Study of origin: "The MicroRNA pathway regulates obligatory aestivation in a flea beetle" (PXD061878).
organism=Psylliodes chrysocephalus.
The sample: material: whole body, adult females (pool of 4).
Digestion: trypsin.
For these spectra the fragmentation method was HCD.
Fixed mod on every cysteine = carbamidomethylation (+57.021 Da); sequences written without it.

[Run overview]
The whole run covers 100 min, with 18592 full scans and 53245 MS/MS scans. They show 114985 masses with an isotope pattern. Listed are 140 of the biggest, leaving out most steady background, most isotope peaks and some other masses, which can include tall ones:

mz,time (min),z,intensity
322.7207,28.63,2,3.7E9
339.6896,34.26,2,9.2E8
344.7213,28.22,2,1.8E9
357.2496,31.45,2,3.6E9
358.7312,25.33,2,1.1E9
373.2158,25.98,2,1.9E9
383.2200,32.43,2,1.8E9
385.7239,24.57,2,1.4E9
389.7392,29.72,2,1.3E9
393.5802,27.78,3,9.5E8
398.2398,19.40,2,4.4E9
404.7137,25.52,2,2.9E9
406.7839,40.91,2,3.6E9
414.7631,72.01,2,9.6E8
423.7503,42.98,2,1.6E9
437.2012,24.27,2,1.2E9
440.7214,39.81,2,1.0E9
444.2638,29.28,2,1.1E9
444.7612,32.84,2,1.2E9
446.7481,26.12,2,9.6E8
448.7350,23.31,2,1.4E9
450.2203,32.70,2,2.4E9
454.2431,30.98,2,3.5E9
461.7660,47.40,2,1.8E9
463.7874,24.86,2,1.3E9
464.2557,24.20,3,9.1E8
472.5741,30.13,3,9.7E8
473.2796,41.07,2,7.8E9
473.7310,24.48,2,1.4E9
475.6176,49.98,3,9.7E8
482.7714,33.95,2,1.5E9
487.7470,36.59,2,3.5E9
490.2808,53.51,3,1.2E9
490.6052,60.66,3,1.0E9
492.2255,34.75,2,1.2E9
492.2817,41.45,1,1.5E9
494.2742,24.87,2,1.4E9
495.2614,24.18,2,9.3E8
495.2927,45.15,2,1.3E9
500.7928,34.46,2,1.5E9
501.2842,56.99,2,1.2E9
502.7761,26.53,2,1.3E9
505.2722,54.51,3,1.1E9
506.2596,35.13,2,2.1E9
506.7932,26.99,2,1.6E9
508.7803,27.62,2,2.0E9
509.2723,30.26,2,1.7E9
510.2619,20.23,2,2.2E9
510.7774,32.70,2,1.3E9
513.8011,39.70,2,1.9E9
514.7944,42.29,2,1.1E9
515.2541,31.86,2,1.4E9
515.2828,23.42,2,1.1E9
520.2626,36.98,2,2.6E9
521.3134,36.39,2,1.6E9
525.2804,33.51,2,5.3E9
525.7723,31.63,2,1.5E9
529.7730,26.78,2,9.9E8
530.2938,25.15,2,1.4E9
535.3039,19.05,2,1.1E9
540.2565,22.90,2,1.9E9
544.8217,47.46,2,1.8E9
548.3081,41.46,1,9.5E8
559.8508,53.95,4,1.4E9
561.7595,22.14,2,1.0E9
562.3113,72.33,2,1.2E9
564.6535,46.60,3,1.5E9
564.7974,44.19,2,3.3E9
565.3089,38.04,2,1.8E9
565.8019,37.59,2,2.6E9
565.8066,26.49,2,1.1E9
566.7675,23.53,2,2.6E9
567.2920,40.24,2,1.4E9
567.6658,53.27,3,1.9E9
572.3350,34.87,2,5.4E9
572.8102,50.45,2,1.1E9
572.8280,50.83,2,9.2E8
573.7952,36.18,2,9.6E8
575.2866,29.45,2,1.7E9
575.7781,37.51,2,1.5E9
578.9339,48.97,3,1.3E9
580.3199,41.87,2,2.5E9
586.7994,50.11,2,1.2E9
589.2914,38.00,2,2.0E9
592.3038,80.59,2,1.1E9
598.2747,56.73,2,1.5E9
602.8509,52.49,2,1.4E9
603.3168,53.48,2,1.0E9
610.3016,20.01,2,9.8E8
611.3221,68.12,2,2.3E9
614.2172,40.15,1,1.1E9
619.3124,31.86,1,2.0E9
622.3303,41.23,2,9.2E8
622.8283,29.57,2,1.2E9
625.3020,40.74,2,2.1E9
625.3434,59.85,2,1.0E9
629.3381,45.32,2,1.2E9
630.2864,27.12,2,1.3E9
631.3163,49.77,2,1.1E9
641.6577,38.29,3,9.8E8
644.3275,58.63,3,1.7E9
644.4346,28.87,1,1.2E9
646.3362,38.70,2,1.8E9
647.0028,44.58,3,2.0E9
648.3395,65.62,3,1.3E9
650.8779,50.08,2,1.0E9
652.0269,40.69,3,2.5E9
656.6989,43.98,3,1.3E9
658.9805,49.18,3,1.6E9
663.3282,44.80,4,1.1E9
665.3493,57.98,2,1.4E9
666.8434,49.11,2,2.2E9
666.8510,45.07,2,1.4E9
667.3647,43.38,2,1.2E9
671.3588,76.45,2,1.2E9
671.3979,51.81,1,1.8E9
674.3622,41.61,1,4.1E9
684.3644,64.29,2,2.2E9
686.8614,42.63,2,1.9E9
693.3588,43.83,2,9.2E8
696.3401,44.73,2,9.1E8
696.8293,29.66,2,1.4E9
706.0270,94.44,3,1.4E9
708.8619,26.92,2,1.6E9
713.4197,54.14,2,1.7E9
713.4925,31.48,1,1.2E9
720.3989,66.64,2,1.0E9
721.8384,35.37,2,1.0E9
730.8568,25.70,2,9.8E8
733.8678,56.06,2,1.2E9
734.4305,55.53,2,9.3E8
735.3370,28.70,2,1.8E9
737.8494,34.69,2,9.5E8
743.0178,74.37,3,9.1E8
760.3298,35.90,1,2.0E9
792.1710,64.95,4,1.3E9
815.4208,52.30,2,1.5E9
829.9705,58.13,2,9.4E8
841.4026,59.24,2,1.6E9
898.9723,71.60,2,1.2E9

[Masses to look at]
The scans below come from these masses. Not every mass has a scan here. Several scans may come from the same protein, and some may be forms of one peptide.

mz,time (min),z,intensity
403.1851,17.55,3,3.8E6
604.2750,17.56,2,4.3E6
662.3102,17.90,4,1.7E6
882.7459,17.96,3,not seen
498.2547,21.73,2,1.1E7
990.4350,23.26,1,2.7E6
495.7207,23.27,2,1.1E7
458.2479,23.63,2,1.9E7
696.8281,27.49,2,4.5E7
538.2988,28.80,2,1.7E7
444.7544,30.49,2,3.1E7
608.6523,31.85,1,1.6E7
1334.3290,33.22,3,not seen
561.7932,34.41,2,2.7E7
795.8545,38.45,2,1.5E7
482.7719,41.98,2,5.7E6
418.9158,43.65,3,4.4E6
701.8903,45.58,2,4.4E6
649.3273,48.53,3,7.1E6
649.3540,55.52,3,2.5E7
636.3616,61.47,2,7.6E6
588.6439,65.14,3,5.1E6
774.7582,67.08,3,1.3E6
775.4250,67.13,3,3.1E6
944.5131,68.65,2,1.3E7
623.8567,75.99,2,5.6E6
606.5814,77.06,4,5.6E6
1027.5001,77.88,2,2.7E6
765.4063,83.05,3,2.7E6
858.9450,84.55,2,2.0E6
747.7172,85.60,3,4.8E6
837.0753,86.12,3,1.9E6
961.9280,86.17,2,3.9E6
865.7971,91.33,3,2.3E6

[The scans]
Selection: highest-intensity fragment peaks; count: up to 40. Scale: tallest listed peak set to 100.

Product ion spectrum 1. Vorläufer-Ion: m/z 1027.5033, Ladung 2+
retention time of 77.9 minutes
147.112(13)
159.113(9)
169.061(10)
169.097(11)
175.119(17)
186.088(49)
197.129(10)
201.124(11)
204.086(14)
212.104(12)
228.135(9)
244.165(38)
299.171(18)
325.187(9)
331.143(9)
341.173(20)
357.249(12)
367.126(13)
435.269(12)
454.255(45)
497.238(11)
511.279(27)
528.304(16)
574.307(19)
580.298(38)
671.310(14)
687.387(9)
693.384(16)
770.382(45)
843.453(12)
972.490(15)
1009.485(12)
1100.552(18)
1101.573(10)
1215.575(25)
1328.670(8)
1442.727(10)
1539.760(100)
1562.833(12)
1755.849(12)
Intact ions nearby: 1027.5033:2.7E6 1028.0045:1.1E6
Proposed peptides:
* GQLSEPNLDQEFNFFLR: near certain
From: Dynein heavy chain, cytoplasmic (PSYICH_LOCUS14417, A0A9P0D5D5)
Peak labels:
- 1539.760: y12
- 186.088: b2
- 770.382: y12^2
- 1215.575: y9
- 1100.552: y8
- 299.171: b3
- 175.119: y1
- 972.490: y7
- 843.453: y6
- 1755.849: y14
- 435.269: y3
- 212.104: int(PN)
- 497.238: b5-18
- 201.124: int(LS)
- 169.061: b2-17
- 1442.727: y11
- 325.187: int(PNL)
- 228.135: int(NL)
- 1328.670: y10

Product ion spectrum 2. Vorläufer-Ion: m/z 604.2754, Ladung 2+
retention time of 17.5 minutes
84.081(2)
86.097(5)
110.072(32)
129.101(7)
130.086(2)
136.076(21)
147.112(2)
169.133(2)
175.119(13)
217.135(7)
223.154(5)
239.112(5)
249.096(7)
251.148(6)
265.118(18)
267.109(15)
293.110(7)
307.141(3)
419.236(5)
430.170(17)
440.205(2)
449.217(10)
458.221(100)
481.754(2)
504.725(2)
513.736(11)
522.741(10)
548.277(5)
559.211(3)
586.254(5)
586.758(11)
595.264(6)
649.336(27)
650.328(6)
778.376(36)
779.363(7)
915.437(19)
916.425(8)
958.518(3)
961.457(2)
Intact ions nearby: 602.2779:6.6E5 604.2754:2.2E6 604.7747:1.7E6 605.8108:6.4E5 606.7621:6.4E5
Proposed peptides:
* YEHETEMLR: near certain
From: Uncharacterized protein (PSYICH_LOCUS4319, A0A9P0GB91)
Peak labels:
- 458.221: y7^2
- 778.376: y6
- 110.072: imm(H)
- 649.336: y5
- 136.076: imm(Y)
- 915.437: y7
- 265.118: a2
- 430.170: b3
- 267.109: int(EH)
- 175.119: y1
- 513.736: y8-18^2
- 522.741: y8^2
- 449.217: y7-18^2
- 293.110: b2
- 249.096: int(EH-18)
- 595.264: p-18^2
- 548.277: y4
- 419.236: y3
- 86.097: imm(L/I)
- 239.112: int(EH-28)
- 559.211: b4

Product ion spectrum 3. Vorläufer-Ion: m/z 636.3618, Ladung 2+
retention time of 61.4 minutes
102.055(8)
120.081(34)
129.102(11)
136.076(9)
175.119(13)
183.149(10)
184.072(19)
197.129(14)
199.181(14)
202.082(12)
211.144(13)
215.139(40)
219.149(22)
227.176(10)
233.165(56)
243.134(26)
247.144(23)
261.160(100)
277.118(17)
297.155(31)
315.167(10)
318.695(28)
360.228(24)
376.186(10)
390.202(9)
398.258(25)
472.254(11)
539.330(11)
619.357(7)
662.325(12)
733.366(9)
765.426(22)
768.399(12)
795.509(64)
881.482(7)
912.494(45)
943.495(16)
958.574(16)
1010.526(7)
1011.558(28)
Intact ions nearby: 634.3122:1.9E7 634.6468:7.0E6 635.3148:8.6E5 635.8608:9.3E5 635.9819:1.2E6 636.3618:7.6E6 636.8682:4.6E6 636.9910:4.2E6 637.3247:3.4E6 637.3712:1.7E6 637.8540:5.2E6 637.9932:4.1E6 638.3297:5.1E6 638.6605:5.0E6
Proposed peptides:
* IFVFEPPPGIR: near certain
From: Dynein heavy chain, cytoplasmic (PSYICH_LOCUS14417, A0A9P0D5D5)
Peak labels:
- 261.160: b2
- 233.165: a2
- 912.494: y8
- 120.081: imm(F)
- 318.695: y6^2
- 1011.558: y9
- 360.228: b3
- 247.144: int(FV)
- 219.149: int(FV-28)
- 765.426: y7
- 277.118: int(FE)
- 175.119: y1
- 539.330: y5
- 376.186: int(VFE)
- 102.055: imm(E)
- 619.357: y6-17

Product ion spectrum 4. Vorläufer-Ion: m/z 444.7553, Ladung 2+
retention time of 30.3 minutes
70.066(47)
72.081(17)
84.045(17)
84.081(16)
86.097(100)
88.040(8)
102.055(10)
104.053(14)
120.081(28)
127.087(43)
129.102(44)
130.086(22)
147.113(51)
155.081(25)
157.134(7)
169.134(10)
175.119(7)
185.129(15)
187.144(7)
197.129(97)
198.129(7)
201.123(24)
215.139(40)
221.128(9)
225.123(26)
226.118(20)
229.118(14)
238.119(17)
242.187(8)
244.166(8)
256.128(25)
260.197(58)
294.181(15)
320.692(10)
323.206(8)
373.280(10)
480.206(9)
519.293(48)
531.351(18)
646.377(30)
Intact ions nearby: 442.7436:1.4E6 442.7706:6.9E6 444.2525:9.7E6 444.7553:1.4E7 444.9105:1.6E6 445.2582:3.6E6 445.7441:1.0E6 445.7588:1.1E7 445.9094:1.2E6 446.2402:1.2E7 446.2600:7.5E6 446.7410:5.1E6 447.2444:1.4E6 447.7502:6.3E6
Proposed peptides:
* ELDGTILK: very likely
From: Uncharacterized protein (PSYICH_LOCUS4319, A0A9P0GB91)
Peak labels:
- 86.097: imm(L/I)
- 260.197: y2
- 147.113: y1
- 129.102: y1-18
- 215.139: a2
- 646.377: y6
- 225.123: b2-18
- 130.086: y1-17
- 531.351: y5
- 84.045: imm(E-18)
- 84.081: imm(K-17)
- 102.055: a1
- 373.280: y3
- 88.040: imm(D)
- 242.187: y2-18

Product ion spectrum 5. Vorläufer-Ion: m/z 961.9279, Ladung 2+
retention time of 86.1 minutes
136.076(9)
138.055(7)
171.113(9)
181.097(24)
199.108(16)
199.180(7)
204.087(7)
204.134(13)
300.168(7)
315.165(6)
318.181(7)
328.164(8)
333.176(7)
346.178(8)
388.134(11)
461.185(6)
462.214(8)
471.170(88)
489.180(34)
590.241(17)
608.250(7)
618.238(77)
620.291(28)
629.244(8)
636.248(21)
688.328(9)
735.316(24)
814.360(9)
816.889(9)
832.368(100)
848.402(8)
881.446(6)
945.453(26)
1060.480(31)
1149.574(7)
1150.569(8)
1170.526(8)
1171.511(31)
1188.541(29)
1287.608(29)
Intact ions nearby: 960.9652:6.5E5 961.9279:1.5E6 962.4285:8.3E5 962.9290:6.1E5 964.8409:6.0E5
Proposed peptides: not identified

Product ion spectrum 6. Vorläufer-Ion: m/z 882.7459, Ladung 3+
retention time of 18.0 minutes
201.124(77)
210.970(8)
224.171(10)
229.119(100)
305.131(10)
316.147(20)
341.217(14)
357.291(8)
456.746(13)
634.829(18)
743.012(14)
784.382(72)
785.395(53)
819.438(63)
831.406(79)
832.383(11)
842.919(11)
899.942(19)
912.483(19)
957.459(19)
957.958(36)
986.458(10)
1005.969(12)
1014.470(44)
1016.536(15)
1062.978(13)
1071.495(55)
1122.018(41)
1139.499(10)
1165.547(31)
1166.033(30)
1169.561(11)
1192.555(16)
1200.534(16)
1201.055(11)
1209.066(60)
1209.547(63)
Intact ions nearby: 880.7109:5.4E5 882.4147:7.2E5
Proposed peptides:
* VESSTNNDNDTTVVQEKPNHFNR isolated at M+1: near certain
From: Uncharacterized protein (PSYICH_LOCUS4319, A0A9P0GB91)
Peak labels:
- 229.119: b2
- 201.124: a2
- 784.382: y6
- 1209.066: y21^2
- 1071.495: y18^2
- 785.395: y13^2
- 1014.470: y17^2
- 1122.018: y19^2
- 957.958: y16^2 isotope
- 1165.547: y20^2
- 316.147: b3
- 899.942: y15^2
- 912.483: y7
- 957.459: y16^2
- 634.829: y10^2
- 1200.534: y21-17^2
- 456.746: y7^2
- 1062.978: y18-17^2
- 1005.969: y17-17^2
- 842.919: y14^2
- 1169.561: y9

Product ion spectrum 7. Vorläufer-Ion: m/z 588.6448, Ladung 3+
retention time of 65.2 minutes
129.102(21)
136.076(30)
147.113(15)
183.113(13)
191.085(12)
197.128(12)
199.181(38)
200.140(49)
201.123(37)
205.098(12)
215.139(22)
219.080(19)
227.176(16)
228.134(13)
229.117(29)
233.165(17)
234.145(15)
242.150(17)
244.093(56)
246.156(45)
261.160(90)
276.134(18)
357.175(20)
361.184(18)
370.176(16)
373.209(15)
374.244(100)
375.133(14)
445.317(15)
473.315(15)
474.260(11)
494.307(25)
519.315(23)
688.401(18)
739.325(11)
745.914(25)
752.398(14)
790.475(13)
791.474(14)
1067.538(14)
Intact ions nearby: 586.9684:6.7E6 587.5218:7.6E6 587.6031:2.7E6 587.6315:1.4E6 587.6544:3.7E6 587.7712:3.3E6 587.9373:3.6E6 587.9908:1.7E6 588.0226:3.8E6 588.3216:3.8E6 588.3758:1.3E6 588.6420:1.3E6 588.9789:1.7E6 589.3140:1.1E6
Proposed peptides:
* NIDQLLDTVLEHPEK: very likely
From: Leucine-rich repeat-containing protein 51 (PSYICH_LOCUS10660, A0A9P0D154)
Peak labels:
- 200.140: a2
- 129.102: y1-18
- 147.113: y1
- 373.209: y3
- 752.398: y6
- 1067.538: y9
- 228.134: b2

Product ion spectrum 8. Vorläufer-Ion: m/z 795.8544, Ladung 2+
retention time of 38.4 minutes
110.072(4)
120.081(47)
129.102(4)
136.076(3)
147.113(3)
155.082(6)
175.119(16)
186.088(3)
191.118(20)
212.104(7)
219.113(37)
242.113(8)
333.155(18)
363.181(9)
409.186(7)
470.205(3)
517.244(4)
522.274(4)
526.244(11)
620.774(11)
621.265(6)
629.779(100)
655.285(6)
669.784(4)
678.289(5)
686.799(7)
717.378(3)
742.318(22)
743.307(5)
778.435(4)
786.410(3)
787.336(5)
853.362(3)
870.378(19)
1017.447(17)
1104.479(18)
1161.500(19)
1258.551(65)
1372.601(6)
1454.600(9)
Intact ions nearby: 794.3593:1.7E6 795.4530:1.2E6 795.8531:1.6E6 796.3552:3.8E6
Proposed peptides:
* FANPGSFQSEYGMR: near certain
From: Uncharacterized protein (PSYICH_LOCUS4319, A0A9P0GB91)
Peak labels:
- 629.779: y11^2
- 1258.551: y11
- 120.081: imm(F)
- 219.113: b2
- 742.318: y6
- 191.118: a2
- 870.378: y7
- 1161.500: y10
- 1104.479: y9
- 333.155: b3
- 1017.447: y8
- 175.119: y1
- 526.244: y4
- 620.774: y11-18^2
- 363.181: y3
- 242.113: int(PGS)
- 686.799: y12^2
- 212.104: int(NP)
- 1372.601: y12
- 655.285: y5
- 155.082: int(PG)
- 621.265: y11-17^2
- 787.336: p-17^2
- 678.289: y12-17^2
- 517.244: int(PGSFQ)
- 470.205: b5-17
- 136.076: imm(Y)
- 186.088: int(AN)

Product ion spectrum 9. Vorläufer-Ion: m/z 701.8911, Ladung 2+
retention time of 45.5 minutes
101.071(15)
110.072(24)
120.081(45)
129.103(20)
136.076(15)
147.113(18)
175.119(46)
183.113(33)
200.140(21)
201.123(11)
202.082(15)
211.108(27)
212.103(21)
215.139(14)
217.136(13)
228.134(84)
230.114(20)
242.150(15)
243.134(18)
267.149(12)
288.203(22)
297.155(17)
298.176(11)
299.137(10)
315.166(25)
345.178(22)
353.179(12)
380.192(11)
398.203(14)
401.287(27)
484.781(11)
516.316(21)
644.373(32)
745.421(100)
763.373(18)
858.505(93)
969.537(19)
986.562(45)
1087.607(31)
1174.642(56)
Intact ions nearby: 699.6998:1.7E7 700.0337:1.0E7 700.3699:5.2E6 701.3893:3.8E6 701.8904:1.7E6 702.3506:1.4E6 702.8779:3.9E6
Proposed peptides:
* LNSTQLTQDILR isolated at M+1: near certain
From: RING-type E3 ubiquitin transferase (PSYICH_LOCUS4049, A0A9P0GAD8)
Peak labels:
- 745.421: y6
- 858.505: y7
- 228.134: b2
- 1174.642: y10
- 175.119: y1
- 986.562: y8
- 644.373: y5
- 1087.607: y9
- 211.108: b2-17
- 401.287: y3
- 315.166: b3
- 288.203: y2
- 212.103: int(TQ-18)
- 200.140: a2
- 516.316: y4
- 230.114: int(TQ)
- 969.537: y8-17
- 297.155: b3-18
- 242.150: int(QL)
- 101.071: imm(Q)
- 202.082: int(NS)
- 215.139: int(LT)
- 398.203: b4-18
- 484.781: y8-18^2

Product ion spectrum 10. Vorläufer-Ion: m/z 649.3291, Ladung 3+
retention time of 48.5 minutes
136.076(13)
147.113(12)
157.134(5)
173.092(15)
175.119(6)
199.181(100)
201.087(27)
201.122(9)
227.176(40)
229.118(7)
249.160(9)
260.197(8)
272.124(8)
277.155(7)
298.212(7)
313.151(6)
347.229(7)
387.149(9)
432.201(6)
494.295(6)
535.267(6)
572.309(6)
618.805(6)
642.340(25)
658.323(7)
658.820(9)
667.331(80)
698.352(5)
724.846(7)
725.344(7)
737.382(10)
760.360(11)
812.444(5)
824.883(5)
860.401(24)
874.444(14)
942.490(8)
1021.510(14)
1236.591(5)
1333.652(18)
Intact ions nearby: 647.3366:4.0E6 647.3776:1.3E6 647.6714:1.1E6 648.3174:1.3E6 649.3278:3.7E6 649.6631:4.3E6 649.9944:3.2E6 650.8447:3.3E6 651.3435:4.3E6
Proposed peptides:
* LIAEADPSQFHNEFSLK: near certain
From: CRAL-TRIO domain-containing protein (PSYICH_LOCUS10647, A0A9P0GHK5)
Peak labels:
- 199.181: a2
- 667.331: y11^2
- 227.176: b2
- 201.087: int(AE)
- 860.401: y15^2
- 1333.652: y11
- 173.092: int(AE-28)
- 1021.510: y8
- 874.444: y7
- 147.113: y1
- 760.360: y13^2
- 737.382: y6
- 387.149: int(AEAD)
- 658.820: y11-17^2
- 201.122: int(SL)
- 272.124: int(AEA)
- 260.197: y2
- 658.323: y11-18^2
- 298.212: b3
- 725.344: y12^2 isotope
- 724.846: y12^2
- 347.229: y3
- 494.295: y4
- 313.151: int(PSQ)
- 618.805: y10^2
- 1236.591: y10
- 824.883: y14^2

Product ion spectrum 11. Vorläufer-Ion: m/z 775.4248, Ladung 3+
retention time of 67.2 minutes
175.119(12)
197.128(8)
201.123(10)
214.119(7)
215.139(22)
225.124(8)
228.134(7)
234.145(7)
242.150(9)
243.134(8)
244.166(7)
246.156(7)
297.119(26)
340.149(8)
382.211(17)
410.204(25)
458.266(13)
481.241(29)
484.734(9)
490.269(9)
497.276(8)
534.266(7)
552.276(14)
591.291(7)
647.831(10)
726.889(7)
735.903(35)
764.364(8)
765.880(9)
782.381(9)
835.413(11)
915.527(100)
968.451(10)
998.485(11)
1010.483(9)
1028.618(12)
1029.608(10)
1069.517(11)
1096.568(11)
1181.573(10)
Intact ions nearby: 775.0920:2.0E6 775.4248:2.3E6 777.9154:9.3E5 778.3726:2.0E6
Proposed peptides:
* TLHNSGATWVNLLPTSLQTLR isolated at M+2: very likely
From: Dynein heavy chain, cytoplasmic (PSYICH_LOCUS14417, A0A9P0D5D5)
Peak labels:
- 915.527: y8
- 215.139: b2
- 458.266: y8^2
- 1028.618: y9
- 175.119: y1
- 647.831: b12^2
- 1181.573: b11
- 201.123: int(SL)
- 968.451: b9
- 484.734: b9^2
- 782.381: b8
- 242.150: int(LQ)
- 197.128: b2-18
- 764.364: b8-18
- 534.266: b10^2
- 214.119: int(VN)
- 228.134: int(NL)
- 591.291: b11^2

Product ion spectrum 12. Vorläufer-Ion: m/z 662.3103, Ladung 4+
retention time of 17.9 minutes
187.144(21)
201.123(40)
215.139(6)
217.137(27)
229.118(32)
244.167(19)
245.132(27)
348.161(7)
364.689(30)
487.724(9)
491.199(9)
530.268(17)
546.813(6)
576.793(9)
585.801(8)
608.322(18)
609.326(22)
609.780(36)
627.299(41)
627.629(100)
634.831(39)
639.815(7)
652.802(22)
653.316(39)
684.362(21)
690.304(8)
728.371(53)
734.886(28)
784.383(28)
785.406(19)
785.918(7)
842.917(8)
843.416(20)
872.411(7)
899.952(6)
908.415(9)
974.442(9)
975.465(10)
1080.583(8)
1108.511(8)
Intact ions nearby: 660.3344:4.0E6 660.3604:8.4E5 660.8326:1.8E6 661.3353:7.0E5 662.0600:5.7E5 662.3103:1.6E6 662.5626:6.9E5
Proposed peptides:
* VESSTNNDNDTTVVQEKPNHFNR isolated at M+1: very likely
From: Uncharacterized protein (PSYICH_LOCUS4319, A0A9P0GB91)
Peak labels:
- 201.123: a2
- 634.831: y10^2
- 229.118: b2
- 734.886: y12^2
- 784.383: y6
- 684.362: y11^2
- 843.416: y14^2 isotope
- 785.406: y13^2
- 842.917: y14^2
- 899.952: y15^2

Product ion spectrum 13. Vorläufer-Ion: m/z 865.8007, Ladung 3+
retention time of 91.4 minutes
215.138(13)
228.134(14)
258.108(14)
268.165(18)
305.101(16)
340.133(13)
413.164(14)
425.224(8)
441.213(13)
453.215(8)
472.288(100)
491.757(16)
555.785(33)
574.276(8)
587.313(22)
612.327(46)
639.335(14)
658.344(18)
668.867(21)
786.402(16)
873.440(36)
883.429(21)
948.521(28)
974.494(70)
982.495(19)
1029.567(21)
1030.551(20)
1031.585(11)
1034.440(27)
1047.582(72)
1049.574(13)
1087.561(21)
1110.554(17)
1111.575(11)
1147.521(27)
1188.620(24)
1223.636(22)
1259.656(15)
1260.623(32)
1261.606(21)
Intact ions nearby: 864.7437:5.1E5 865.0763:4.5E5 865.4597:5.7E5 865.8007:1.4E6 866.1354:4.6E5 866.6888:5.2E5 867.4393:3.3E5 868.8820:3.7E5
Proposed peptides:
* EPMIQQGVVQLLATITSQADPSLR: near certain
From: Armadillo repeat-containing protein 8 (PSYICH_LOCUS415, A0A9P0CF39)
Peak labels:
- 472.288: y4
- 974.494: y9
- 873.440: y8
- 1188.620: y11
- 1223.636: b11
- 587.313: y5
- 883.429: b8
- 1087.561: y10
- 982.495: b9
- 658.344: y6
- 1110.554: b10
- 786.402: y7
- 1259.656: y12
- 228.134: y4-17^2
- 340.133: b3-18
- 215.138: int(TI)
- 453.215: b4-18

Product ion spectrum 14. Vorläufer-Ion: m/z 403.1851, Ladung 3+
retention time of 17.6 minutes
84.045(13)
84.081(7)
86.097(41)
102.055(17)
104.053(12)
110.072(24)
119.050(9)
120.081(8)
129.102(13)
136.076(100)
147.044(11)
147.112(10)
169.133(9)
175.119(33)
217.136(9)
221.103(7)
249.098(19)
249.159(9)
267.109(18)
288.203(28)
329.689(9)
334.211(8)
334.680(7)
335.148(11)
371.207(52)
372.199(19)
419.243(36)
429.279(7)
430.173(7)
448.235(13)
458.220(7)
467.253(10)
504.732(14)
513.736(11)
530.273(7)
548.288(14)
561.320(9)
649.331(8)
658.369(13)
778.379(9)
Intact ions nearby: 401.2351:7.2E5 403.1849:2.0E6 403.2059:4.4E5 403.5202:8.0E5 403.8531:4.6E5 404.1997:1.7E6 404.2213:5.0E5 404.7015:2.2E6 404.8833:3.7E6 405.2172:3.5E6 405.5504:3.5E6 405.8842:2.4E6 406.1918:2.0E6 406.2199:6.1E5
Same neutral mass as scan 2, at another charge and at about the same time. The peaks in common include scan 2's b3, y1, y3, y4, y5, y6 and y7^2.
Proposed peptides:
* YEHETEMLR: near certain
From: Uncharacterized protein (PSYICH_LOCUS4319, A0A9P0GB91)
Peak labels:
- 136.076: imm(Y)
- 86.097: imm(L/I)
- 419.243: y3
- 175.119: y1
- 288.203: y2
- 110.072: imm(H)
- 249.098: int(EH-18)
- 267.109: int(EH)
- 102.055: imm(E)
- 548.288: y4
- 84.045: imm(E-18)
- 104.053: imm(M)
- 513.736: y8-18^2
- 778.379: y6
- 649.331: y5
- 458.220: y7^2
- 430.173: b3
- 530.273: y4-18

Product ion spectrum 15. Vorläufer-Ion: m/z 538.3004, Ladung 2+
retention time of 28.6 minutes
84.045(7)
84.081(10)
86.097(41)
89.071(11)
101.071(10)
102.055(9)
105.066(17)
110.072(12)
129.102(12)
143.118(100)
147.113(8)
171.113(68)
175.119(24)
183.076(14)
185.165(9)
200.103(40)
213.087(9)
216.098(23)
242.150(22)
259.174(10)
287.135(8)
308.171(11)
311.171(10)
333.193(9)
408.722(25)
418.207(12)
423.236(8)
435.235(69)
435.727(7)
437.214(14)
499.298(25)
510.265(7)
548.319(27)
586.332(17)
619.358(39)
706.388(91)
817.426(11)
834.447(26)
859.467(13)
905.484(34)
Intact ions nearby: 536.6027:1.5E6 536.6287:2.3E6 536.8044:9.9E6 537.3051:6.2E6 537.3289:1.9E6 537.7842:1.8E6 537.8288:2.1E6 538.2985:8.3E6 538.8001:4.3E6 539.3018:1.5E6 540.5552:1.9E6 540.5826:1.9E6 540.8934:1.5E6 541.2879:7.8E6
Proposed peptides:
* GIAQSALPYR: near certain
From: Small ribosomal subunit protein uS15 (PSYICH_LOCUS7398, A0A9P0CWC8)
Peak labels:
- 143.118: a2
- 706.388: y6
- 435.235: y3
- 171.113: b2
- 86.097: imm(L/I)
- 200.103: int(AQ)
- 619.358: y5
- 905.484: y8
- 548.319: y4
- 834.447: y7
- 408.722: y7-18^2
- 175.119: y1
- 216.098: int(QS)
- 242.150: b3
- 418.207: y3-17
- 817.426: y7-17
- 101.071: imm(Q)
- 287.135: int(AQS)
- 84.045: imm(Q-17)
- 510.265: b6-18

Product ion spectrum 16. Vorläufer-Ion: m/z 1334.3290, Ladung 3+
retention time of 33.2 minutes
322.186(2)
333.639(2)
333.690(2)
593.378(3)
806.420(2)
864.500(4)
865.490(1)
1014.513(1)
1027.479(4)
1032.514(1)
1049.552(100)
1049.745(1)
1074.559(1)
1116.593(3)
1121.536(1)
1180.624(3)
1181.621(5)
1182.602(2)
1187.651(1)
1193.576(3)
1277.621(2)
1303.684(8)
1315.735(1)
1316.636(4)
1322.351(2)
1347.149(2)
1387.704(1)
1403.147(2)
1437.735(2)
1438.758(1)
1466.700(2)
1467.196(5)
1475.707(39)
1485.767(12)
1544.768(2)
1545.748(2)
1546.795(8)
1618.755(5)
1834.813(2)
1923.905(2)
Proposed peptides: no confident match

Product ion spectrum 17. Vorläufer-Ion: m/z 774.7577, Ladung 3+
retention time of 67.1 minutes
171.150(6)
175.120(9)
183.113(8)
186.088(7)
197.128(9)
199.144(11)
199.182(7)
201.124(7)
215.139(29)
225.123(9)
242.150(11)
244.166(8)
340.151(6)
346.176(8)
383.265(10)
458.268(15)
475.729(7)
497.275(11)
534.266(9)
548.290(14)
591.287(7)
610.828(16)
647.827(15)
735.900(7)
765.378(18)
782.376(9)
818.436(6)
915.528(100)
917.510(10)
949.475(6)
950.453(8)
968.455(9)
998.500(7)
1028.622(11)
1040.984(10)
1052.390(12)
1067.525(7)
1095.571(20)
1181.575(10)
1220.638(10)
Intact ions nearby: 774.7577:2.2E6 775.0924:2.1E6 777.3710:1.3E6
Proposed peptides:
* TLHNSGATWVNLLPTSLQTLR: very likely
From: Dynein heavy chain, cytoplasmic (PSYICH_LOCUS14417, A0A9P0D5D5)
Peak labels:
- 915.528: y8
- 215.139: b2
- 647.827: b12^2
- 458.268: y8^2
- 1028.622: y9
- 242.150: int(LQ)
- 1181.575: b11
- 782.376: b8
- 968.455: b9
- 197.128: b2-18
- 534.266: b10^2
- 175.120: y1
- 183.113: int(SL-18)
- 950.453: b9-18
- 1067.525: b10
- 201.124: int(SL)
- 475.729: b9-18^2
- 591.287: b11^2

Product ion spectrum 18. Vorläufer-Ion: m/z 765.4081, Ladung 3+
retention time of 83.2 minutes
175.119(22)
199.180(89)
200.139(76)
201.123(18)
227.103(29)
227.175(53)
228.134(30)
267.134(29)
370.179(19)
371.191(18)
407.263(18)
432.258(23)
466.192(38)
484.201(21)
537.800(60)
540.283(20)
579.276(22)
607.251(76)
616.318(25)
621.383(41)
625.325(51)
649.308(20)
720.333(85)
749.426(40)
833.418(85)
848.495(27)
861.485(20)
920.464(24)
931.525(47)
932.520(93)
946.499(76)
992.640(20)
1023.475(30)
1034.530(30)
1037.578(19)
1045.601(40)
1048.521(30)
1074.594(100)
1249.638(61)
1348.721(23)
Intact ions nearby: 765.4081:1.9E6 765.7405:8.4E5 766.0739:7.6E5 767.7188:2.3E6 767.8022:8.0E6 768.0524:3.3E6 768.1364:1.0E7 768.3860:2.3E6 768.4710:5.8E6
Proposed peptides:
* LLTDVLHDLNDVLLICQGDK: very likely
From: Dynein heavy chain, cytoplasmic (PSYICH_LOCUS14417, A0A9P0D5D5)
Peak labels:
- 199.180: a2
- 720.333: y6
- 833.418: y7
- 946.499: y8
- 607.251: y5
- 1249.638: b11
- 227.175: b2
- 625.325: b11^2
- 1034.530: y18^2
- 616.318: b11-18^2
- 1348.721: b12

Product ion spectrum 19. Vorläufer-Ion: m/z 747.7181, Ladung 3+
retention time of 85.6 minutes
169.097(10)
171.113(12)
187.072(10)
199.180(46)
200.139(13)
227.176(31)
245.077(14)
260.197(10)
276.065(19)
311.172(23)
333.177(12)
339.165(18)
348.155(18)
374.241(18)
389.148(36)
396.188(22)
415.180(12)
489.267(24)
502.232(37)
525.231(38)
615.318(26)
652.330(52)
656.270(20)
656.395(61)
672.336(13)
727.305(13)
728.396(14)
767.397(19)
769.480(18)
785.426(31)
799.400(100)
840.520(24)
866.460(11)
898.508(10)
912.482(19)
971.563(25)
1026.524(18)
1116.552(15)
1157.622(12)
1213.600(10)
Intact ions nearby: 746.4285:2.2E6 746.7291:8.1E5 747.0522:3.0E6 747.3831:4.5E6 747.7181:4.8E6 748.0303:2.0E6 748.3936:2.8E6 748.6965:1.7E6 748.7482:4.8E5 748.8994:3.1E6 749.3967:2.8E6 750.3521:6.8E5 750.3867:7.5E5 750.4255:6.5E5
Proposed peptides: no peptide assigned

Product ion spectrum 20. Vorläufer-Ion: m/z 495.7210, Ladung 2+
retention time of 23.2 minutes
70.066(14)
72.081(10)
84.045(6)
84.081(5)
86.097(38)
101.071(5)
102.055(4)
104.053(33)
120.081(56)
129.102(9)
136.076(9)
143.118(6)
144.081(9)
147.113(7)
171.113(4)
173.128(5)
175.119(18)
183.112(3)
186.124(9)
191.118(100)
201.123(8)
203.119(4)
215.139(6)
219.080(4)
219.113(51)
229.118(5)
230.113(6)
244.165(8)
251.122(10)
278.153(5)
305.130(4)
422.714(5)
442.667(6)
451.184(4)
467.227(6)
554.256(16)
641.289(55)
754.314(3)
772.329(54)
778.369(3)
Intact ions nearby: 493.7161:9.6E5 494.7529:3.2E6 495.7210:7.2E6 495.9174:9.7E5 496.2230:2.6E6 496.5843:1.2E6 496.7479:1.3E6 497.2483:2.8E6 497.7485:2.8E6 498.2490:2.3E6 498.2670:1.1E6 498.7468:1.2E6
Proposed peptides:
* AFMSSYER: near certain
From: Uncharacterized protein (PSYICH_LOCUS4319, A0A9P0GB91)
Peak labels:
- 191.118: a2
- 120.081: imm(F)
- 641.289: y5
- 772.329: y6
- 219.113: b2
- 104.053: imm(M)
- 175.119: y1
- 554.256: y4
- 136.076: imm(Y)
- 84.045: imm(E-18)
- 467.227: y3
- 219.080: int(MS)
- 102.055: imm(E)
- 754.314: y6-18

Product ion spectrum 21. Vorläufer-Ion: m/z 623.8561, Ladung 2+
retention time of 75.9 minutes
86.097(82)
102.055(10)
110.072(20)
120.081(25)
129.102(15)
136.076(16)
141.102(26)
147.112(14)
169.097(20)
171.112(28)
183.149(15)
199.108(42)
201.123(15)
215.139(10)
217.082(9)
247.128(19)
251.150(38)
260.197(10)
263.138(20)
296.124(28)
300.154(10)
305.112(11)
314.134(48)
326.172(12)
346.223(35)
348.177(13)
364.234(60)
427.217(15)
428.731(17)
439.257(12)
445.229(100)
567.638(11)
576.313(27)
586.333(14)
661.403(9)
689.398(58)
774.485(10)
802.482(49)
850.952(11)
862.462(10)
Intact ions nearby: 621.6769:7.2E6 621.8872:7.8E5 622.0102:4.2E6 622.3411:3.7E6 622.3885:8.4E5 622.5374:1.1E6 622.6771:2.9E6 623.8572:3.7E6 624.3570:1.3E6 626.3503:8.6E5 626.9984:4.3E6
Proposed peptides:
* HLIPDILPTDI: near certain
From: CRAL-TRIO domain-containing protein (PSYICH_LOCUS10647, A0A9P0GHK5)
Peak labels:
- 445.229: y4
- 86.097: imm(L/I)
- 364.234: b3
- 689.398: b6
- 802.482: b7
- 314.134: int(PTD)
- 199.108: int(PT)
- 251.150: b2
- 346.223: b3-18
- 171.112: int(PT-28)
- 296.124: int(PTD-18)
- 576.313: b5
- 110.072: imm(H)
- 247.128: y2
- 427.217: y4-18
- 348.177: y3
- 439.257: int(LIPD)
- 326.172: int(IPD)
- 774.485: a7
- 661.403: a6
- 217.082: int(TD)

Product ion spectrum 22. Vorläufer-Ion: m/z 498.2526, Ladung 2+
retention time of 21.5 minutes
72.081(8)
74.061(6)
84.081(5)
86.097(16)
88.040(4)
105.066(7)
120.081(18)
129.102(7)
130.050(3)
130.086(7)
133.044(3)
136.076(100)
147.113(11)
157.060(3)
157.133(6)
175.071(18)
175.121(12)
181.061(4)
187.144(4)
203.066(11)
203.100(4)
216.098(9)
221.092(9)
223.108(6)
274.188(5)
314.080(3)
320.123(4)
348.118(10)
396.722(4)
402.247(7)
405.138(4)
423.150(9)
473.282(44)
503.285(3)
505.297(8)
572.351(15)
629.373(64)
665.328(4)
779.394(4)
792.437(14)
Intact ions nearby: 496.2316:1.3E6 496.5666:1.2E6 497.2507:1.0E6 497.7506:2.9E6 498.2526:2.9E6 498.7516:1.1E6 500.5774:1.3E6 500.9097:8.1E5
Proposed peptides:
* DSYGVAQVR isolated at M+1: near certain
From: Small ribosomal subunit protein uS15 (PSYICH_LOCUS7398, A0A9P0CWC8)
Peak labels:
- 136.076: imm(Y)
- 629.373: y6
- 473.282: y4
- 175.071: a2
- 572.351: y5
- 792.437: y7
- 175.121: y1
- 203.066: b2
- 348.118: b3-18
- 423.150: b4
- 221.092: int(YG)
- 72.081: imm(V)
- 402.247: y3
- 274.188: y2
- 396.722: y7^2
- 88.040: a1
- 405.138: b4-18

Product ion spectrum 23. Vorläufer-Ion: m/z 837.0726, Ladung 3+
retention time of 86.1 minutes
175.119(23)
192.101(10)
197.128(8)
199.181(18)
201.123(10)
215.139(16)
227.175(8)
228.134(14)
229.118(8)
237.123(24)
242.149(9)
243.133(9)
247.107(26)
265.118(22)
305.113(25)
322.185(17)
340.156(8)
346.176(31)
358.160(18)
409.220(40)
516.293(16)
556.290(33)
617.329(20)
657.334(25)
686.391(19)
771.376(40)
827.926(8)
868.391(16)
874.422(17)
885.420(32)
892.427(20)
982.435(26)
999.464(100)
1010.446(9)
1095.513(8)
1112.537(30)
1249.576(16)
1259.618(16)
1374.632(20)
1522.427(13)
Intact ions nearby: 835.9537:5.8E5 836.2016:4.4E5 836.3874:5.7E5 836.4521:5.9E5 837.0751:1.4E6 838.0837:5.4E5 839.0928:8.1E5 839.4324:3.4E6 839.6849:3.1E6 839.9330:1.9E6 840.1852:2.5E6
Proposed peptides:
* YTVASLEQLEDFINNNTFSFR isolated at M+1: near certain
From: RING-type E3 ubiquitin transferase (PSYICH_LOCUS4049, A0A9P0GAD8)
Peak labels:
- 999.464: y8
- 771.376: y6
- 409.220: y3
- 556.290: y4
- 885.420: y7
- 346.176: b3-18
- 1112.537: y9
- 247.107: b2-18
- 982.435: y8-17
- 657.334: y5
- 237.123: a2
- 175.119: y1
- 265.118: b2
- 1374.632: y11
- 892.427: b8
- 617.329: b6-18
- 358.160: int(LED)
- 874.422: b8-18
- 322.185: y2
- 1259.618: y10
- 215.139: int(LE-28)
- 1249.576: b11
- 868.391: y7-17
- 228.134: int(IN)
- 201.123: int(TV)
- 242.149: int(QL)
- 243.133: int(LE)
- 1095.513: y9-17

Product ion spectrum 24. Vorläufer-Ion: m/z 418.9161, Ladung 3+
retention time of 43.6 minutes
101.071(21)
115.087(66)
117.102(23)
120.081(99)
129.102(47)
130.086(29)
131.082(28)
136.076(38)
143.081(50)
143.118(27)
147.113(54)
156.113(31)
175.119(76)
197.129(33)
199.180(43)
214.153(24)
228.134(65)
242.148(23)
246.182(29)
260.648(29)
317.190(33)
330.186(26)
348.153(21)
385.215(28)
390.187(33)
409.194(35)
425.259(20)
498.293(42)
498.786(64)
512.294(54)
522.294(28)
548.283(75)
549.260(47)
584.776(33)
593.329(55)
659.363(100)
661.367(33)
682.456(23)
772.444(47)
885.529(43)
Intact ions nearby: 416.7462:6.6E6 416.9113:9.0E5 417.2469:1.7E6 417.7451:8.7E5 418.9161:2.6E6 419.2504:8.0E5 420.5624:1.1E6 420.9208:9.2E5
Proposed peptides:
* AAVQLIFSHLR: near certain
From: Dynein heavy chain, cytoplasmic (PSYICH_LOCUS14417, A0A9P0D5D5)
Peak labels:
- 659.363: y5
- 120.081: imm(F)
- 175.119: y1
- 115.087: a2
- 228.134: int(VQ)
- 498.786: y8-17^2
- 512.294: y4
- 143.081: b2
- 772.444: y6
- 885.529: y7
- 498.293: y8-18^2
- 330.186: y5^2
- 214.153: a3
- 242.148: b3
- 101.071: imm(Q)
- 425.259: y3

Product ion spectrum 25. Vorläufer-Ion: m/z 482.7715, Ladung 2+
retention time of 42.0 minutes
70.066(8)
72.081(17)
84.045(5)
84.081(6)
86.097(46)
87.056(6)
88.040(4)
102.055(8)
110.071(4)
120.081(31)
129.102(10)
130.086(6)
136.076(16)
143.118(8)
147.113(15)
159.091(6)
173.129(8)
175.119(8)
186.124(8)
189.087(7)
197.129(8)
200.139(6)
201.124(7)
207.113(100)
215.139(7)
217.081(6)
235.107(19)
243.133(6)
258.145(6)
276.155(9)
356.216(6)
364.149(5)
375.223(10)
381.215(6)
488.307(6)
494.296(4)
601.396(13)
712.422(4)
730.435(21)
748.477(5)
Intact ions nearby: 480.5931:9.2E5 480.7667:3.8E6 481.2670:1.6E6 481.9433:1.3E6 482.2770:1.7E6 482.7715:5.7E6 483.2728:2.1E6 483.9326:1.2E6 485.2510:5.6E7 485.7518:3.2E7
Proposed peptides:
* SFELLVEK: near certain
From: Neprilysin-2 (PSYICH_LOCUS11188, A0A9P0D6K2)
Peak labels:
- 207.113: a2
- 86.097: imm(L/I)
- 120.081: imm(F)
- 730.435: y6
- 235.107: b2
- 72.081: imm(V)
- 147.113: y1
- 601.396: y5
- 129.102: y1-18
- 375.223: y3
- 276.155: y2
- 102.055: imm(E)
- 215.139: int(EL-28)
- 130.086: y1-17
- 243.133: int(EL)
- 84.081: imm(K-17)
- 258.145: y2-18
- 488.307: y4
- 356.216: int(ELL)
- 364.149: b3
- 84.045: imm(E-18)
- 712.422: y6-18

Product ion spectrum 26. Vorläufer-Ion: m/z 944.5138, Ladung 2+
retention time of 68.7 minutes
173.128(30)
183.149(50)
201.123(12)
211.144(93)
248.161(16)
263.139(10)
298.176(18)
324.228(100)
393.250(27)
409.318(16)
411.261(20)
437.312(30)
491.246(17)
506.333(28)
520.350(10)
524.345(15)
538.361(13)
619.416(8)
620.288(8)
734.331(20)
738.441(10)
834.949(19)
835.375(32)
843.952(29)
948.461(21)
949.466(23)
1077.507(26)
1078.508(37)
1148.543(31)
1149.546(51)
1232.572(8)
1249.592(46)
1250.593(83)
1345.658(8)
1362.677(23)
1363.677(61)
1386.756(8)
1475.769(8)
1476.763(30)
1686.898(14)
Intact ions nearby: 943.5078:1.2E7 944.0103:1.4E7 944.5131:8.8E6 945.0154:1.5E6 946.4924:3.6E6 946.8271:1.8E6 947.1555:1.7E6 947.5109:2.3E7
Proposed peptides:
* MLSAVSQQIQTIQEALK: toss-up
From: Dynein heavy chain, cytoplasmic (PSYICH_LOCUS14417, A0A9P0D5D5), if the peptide is right
Peak labels:
- 1386.756: y12

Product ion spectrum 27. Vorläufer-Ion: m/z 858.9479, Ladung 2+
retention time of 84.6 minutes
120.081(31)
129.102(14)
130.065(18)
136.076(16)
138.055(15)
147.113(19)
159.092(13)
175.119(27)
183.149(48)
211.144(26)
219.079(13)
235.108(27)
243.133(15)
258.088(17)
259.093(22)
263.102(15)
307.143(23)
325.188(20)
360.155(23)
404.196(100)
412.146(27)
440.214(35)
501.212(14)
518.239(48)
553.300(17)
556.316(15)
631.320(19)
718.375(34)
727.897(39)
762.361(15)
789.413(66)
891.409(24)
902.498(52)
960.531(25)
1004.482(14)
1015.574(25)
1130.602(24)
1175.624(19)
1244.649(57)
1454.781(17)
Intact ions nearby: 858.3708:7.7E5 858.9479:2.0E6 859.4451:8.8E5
Proposed peptides:
* DFPINDLLAATELER: near certain
From: Dynein heavy chain, cytoplasmic (PSYICH_LOCUS14417, A0A9P0D5D5)
Peak labels:
- 789.413: y7
- 1244.649: y11
- 902.498: y8
- 183.149: int(PI-28)
- 727.897: y13^2
- 440.214: int(PIND)
- 718.375: y6
- 120.081: imm(F)
- 175.119: y1
- 235.108: a2
- 211.144: int(PI)
- 1015.574: y9
- 1130.602: y10
- 360.155: b3
- 325.188: int(PIN)
- 1454.781: y13
- 553.300: int(PINDL)
- 263.102: b2
- 243.133: int(EL)

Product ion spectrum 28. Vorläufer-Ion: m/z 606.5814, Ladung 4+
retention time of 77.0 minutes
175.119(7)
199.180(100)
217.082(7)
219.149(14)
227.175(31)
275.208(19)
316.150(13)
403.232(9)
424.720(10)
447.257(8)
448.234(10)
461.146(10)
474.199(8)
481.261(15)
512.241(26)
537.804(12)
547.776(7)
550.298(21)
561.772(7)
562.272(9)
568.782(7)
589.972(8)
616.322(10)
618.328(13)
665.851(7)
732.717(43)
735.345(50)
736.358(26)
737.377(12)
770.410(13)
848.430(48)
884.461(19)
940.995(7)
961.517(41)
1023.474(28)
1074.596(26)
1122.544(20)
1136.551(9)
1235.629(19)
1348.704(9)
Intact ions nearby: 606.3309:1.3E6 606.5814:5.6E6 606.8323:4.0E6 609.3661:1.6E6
Proposed peptides:
* LLTDVLHDLNDVLLICQGDKK isolated at M+1: near certain
From: Dynein heavy chain, cytoplasmic (PSYICH_LOCUS14417, A0A9P0D5D5)
Peak labels:
- 199.180: a2
- 735.345: y6
- 848.430: y7
- 732.717: y19^3
- 961.517: y8
- 227.175: b2
- 1074.596: y9
- 275.208: y2
- 884.461: y15^2
- 481.261: y8^2
- 316.150: int(TDV)
- 770.410: y20^3
- 537.804: y9^2
- 616.322: b11-18^2
- 461.146: int(CQGD)
- 424.720: y7^2
- 1348.704: b12
- 447.257: y4
- 589.972: y15^3
- 665.851: b12-18^2
- 217.082: int(TD)
- 940.995: y16^2

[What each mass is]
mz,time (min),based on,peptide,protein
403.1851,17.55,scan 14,YEHETEMLR,Uncharacterized protein (A0A9P0GB91)
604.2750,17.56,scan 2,YEHETEMLR,Uncharacterized protein (A0A9P0GB91)
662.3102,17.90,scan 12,VESSTNNDNDTTVVQEKPNHFNR isolated at M+1,Uncharacterized protein (A0A9P0GB91)
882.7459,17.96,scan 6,VESSTNNDNDTTVVQEKPNHFNR isolated at M+1,Uncharacterized protein (A0A9P0GB91)
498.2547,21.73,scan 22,DSYGVAQVR isolated at M+1,Small ribosomal subunit protein uS15 (A0A9P0CWC8)
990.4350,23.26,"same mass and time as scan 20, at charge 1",AFMSSYER,Uncharacterized protein (A0A9P0GB91)
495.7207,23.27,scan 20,AFMSSYER,Uncharacterized protein (A0A9P0GB91)
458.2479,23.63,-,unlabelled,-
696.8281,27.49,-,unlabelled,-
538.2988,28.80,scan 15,GIAQSALPYR,Small ribosomal subunit protein uS15 (A0A9P0CWC8)
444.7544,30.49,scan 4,ELDGTILK,Uncharacterized protein (A0A9P0GB91)
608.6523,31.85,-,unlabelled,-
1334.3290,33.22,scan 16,unlabelled,-
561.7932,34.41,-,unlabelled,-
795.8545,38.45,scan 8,FANPGSFQSEYGMR,Uncharacterized protein (A0A9P0GB91)
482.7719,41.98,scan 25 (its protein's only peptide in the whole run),SFELLVEK,Neprilysin-2 (A0A9P0D6K2) (rests on one peptide)
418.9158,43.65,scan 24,AAVQLIFSHLR,"Dynein heavy chain, cytoplasmic (A0A9P0D5D5)"
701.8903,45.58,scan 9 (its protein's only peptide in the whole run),LNSTQLTQDILR isolated at M+1,RING-type E3 ubiquitin transferase (A0A9P0GAD8) (rests on one peptide)
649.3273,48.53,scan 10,LIAEADPSQFHNEFSLK,CRAL-TRIO domain-containing protein (A0A9P0GHK5)
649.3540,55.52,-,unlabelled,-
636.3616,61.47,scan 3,IFVFEPPPGIR,"Dynein heavy chain, cytoplasmic (A0A9P0D5D5)"
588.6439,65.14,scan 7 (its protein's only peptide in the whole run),NIDQLLDTVLEHPEK,Leucine-rich repeat-containing protein 51 (A0A9P0D154) (rests on one peptide)
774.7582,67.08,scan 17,TLHNSGATWVNLLPTSLQTLR,"Dynein heavy chain, cytoplasmic (A0A9P0D5D5)"
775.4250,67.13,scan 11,TLHNSGATWVNLLPTSLQTLR isolated at M+2,"Dynein heavy chain, cytoplasmic (A0A9P0D5D5)"
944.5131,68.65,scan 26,MLSAVSQQIQTIQEALK (uncertain),"Dynein heavy chain, cytoplasmic (A0A9P0D5D5), if the peptide is right"
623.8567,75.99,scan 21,HLIPDILPTDI,CRAL-TRIO domain-containing protein (A0A9P0GHK5)
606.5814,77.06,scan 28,LLTDVLHDLNDVLLICQGDKK isolated at M+1,"Dynein heavy chain, cytoplasmic (A0A9P0D5D5)"
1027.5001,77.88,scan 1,GQLSEPNLDQEFNFFLR,"Dynein heavy chain, cytoplasmic (A0A9P0D5D5)"
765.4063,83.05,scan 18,LLTDVLHDLNDVLLICQGDK,"Dynein heavy chain, cytoplasmic (A0A9P0D5D5)"
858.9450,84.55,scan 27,DFPINDLLAATELER,"Dynein heavy chain, cytoplasmic (A0A9P0D5D5)"
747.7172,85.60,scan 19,unlabelled,-
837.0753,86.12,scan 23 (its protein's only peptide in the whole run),YTVASLEQLEDFINNNTFSFR isolated at M+1,RING-type E3 ubiquitin transferase (A0A9P0GAD8) (rests on one peptide)
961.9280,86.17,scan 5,unlabelled,-
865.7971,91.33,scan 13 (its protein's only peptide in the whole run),EPMIQQGVVQLLATITSQADPSLR,Armadillo repeat-containing protein 8 (A0A9P0CF39) (rests on one peptide)

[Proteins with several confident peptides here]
- Scans 1, 3, 11, 17, 18, 24, 27 and 28: 7 peptides of Dynein heavy chain, cytoplasmic (PSYICH_LOCUS14417, A0A9P0D5D5). These scans cover residues 339-353, 356-366, 3885-3901, 4136-4146, 4375-4395 and 4419-4439 of its 4647 residues. Scan 26 may belong here too.
- Scans 2, 4, 6, 8, 12, 14 and 20: 5 peptides of Uncharacterized protein (PSYICH_LOCUS4319, A0A9P0GB91). These scans cover residues 291-313, 499-506, 629-642, 677-685 and 789-796 of its 836 residues.
- Scans 9 and 23: 2 peptides of RING-type E3 ubiquitin transferase (PSYICH_LOCUS4049, A0A9P0GAD8). These scans cover residues 211-222 and 493-513 of its 519 residues.
- Scans 10 and 21: 2 peptides of CRAL-TRIO domain-containing protein (PSYICH_LOCUS10647, A0A9P0GHK5). These scans cover residues 23-39 and 217-227 of its 227 residues.
- Scans 15 and 22: 2 peptides of Small ribosomal subunit protein uS15 (PSYICH_LOCUS7398, A0A9P0CWC8). These scans cover residues 10-19 and 56-64 of its 151 residues.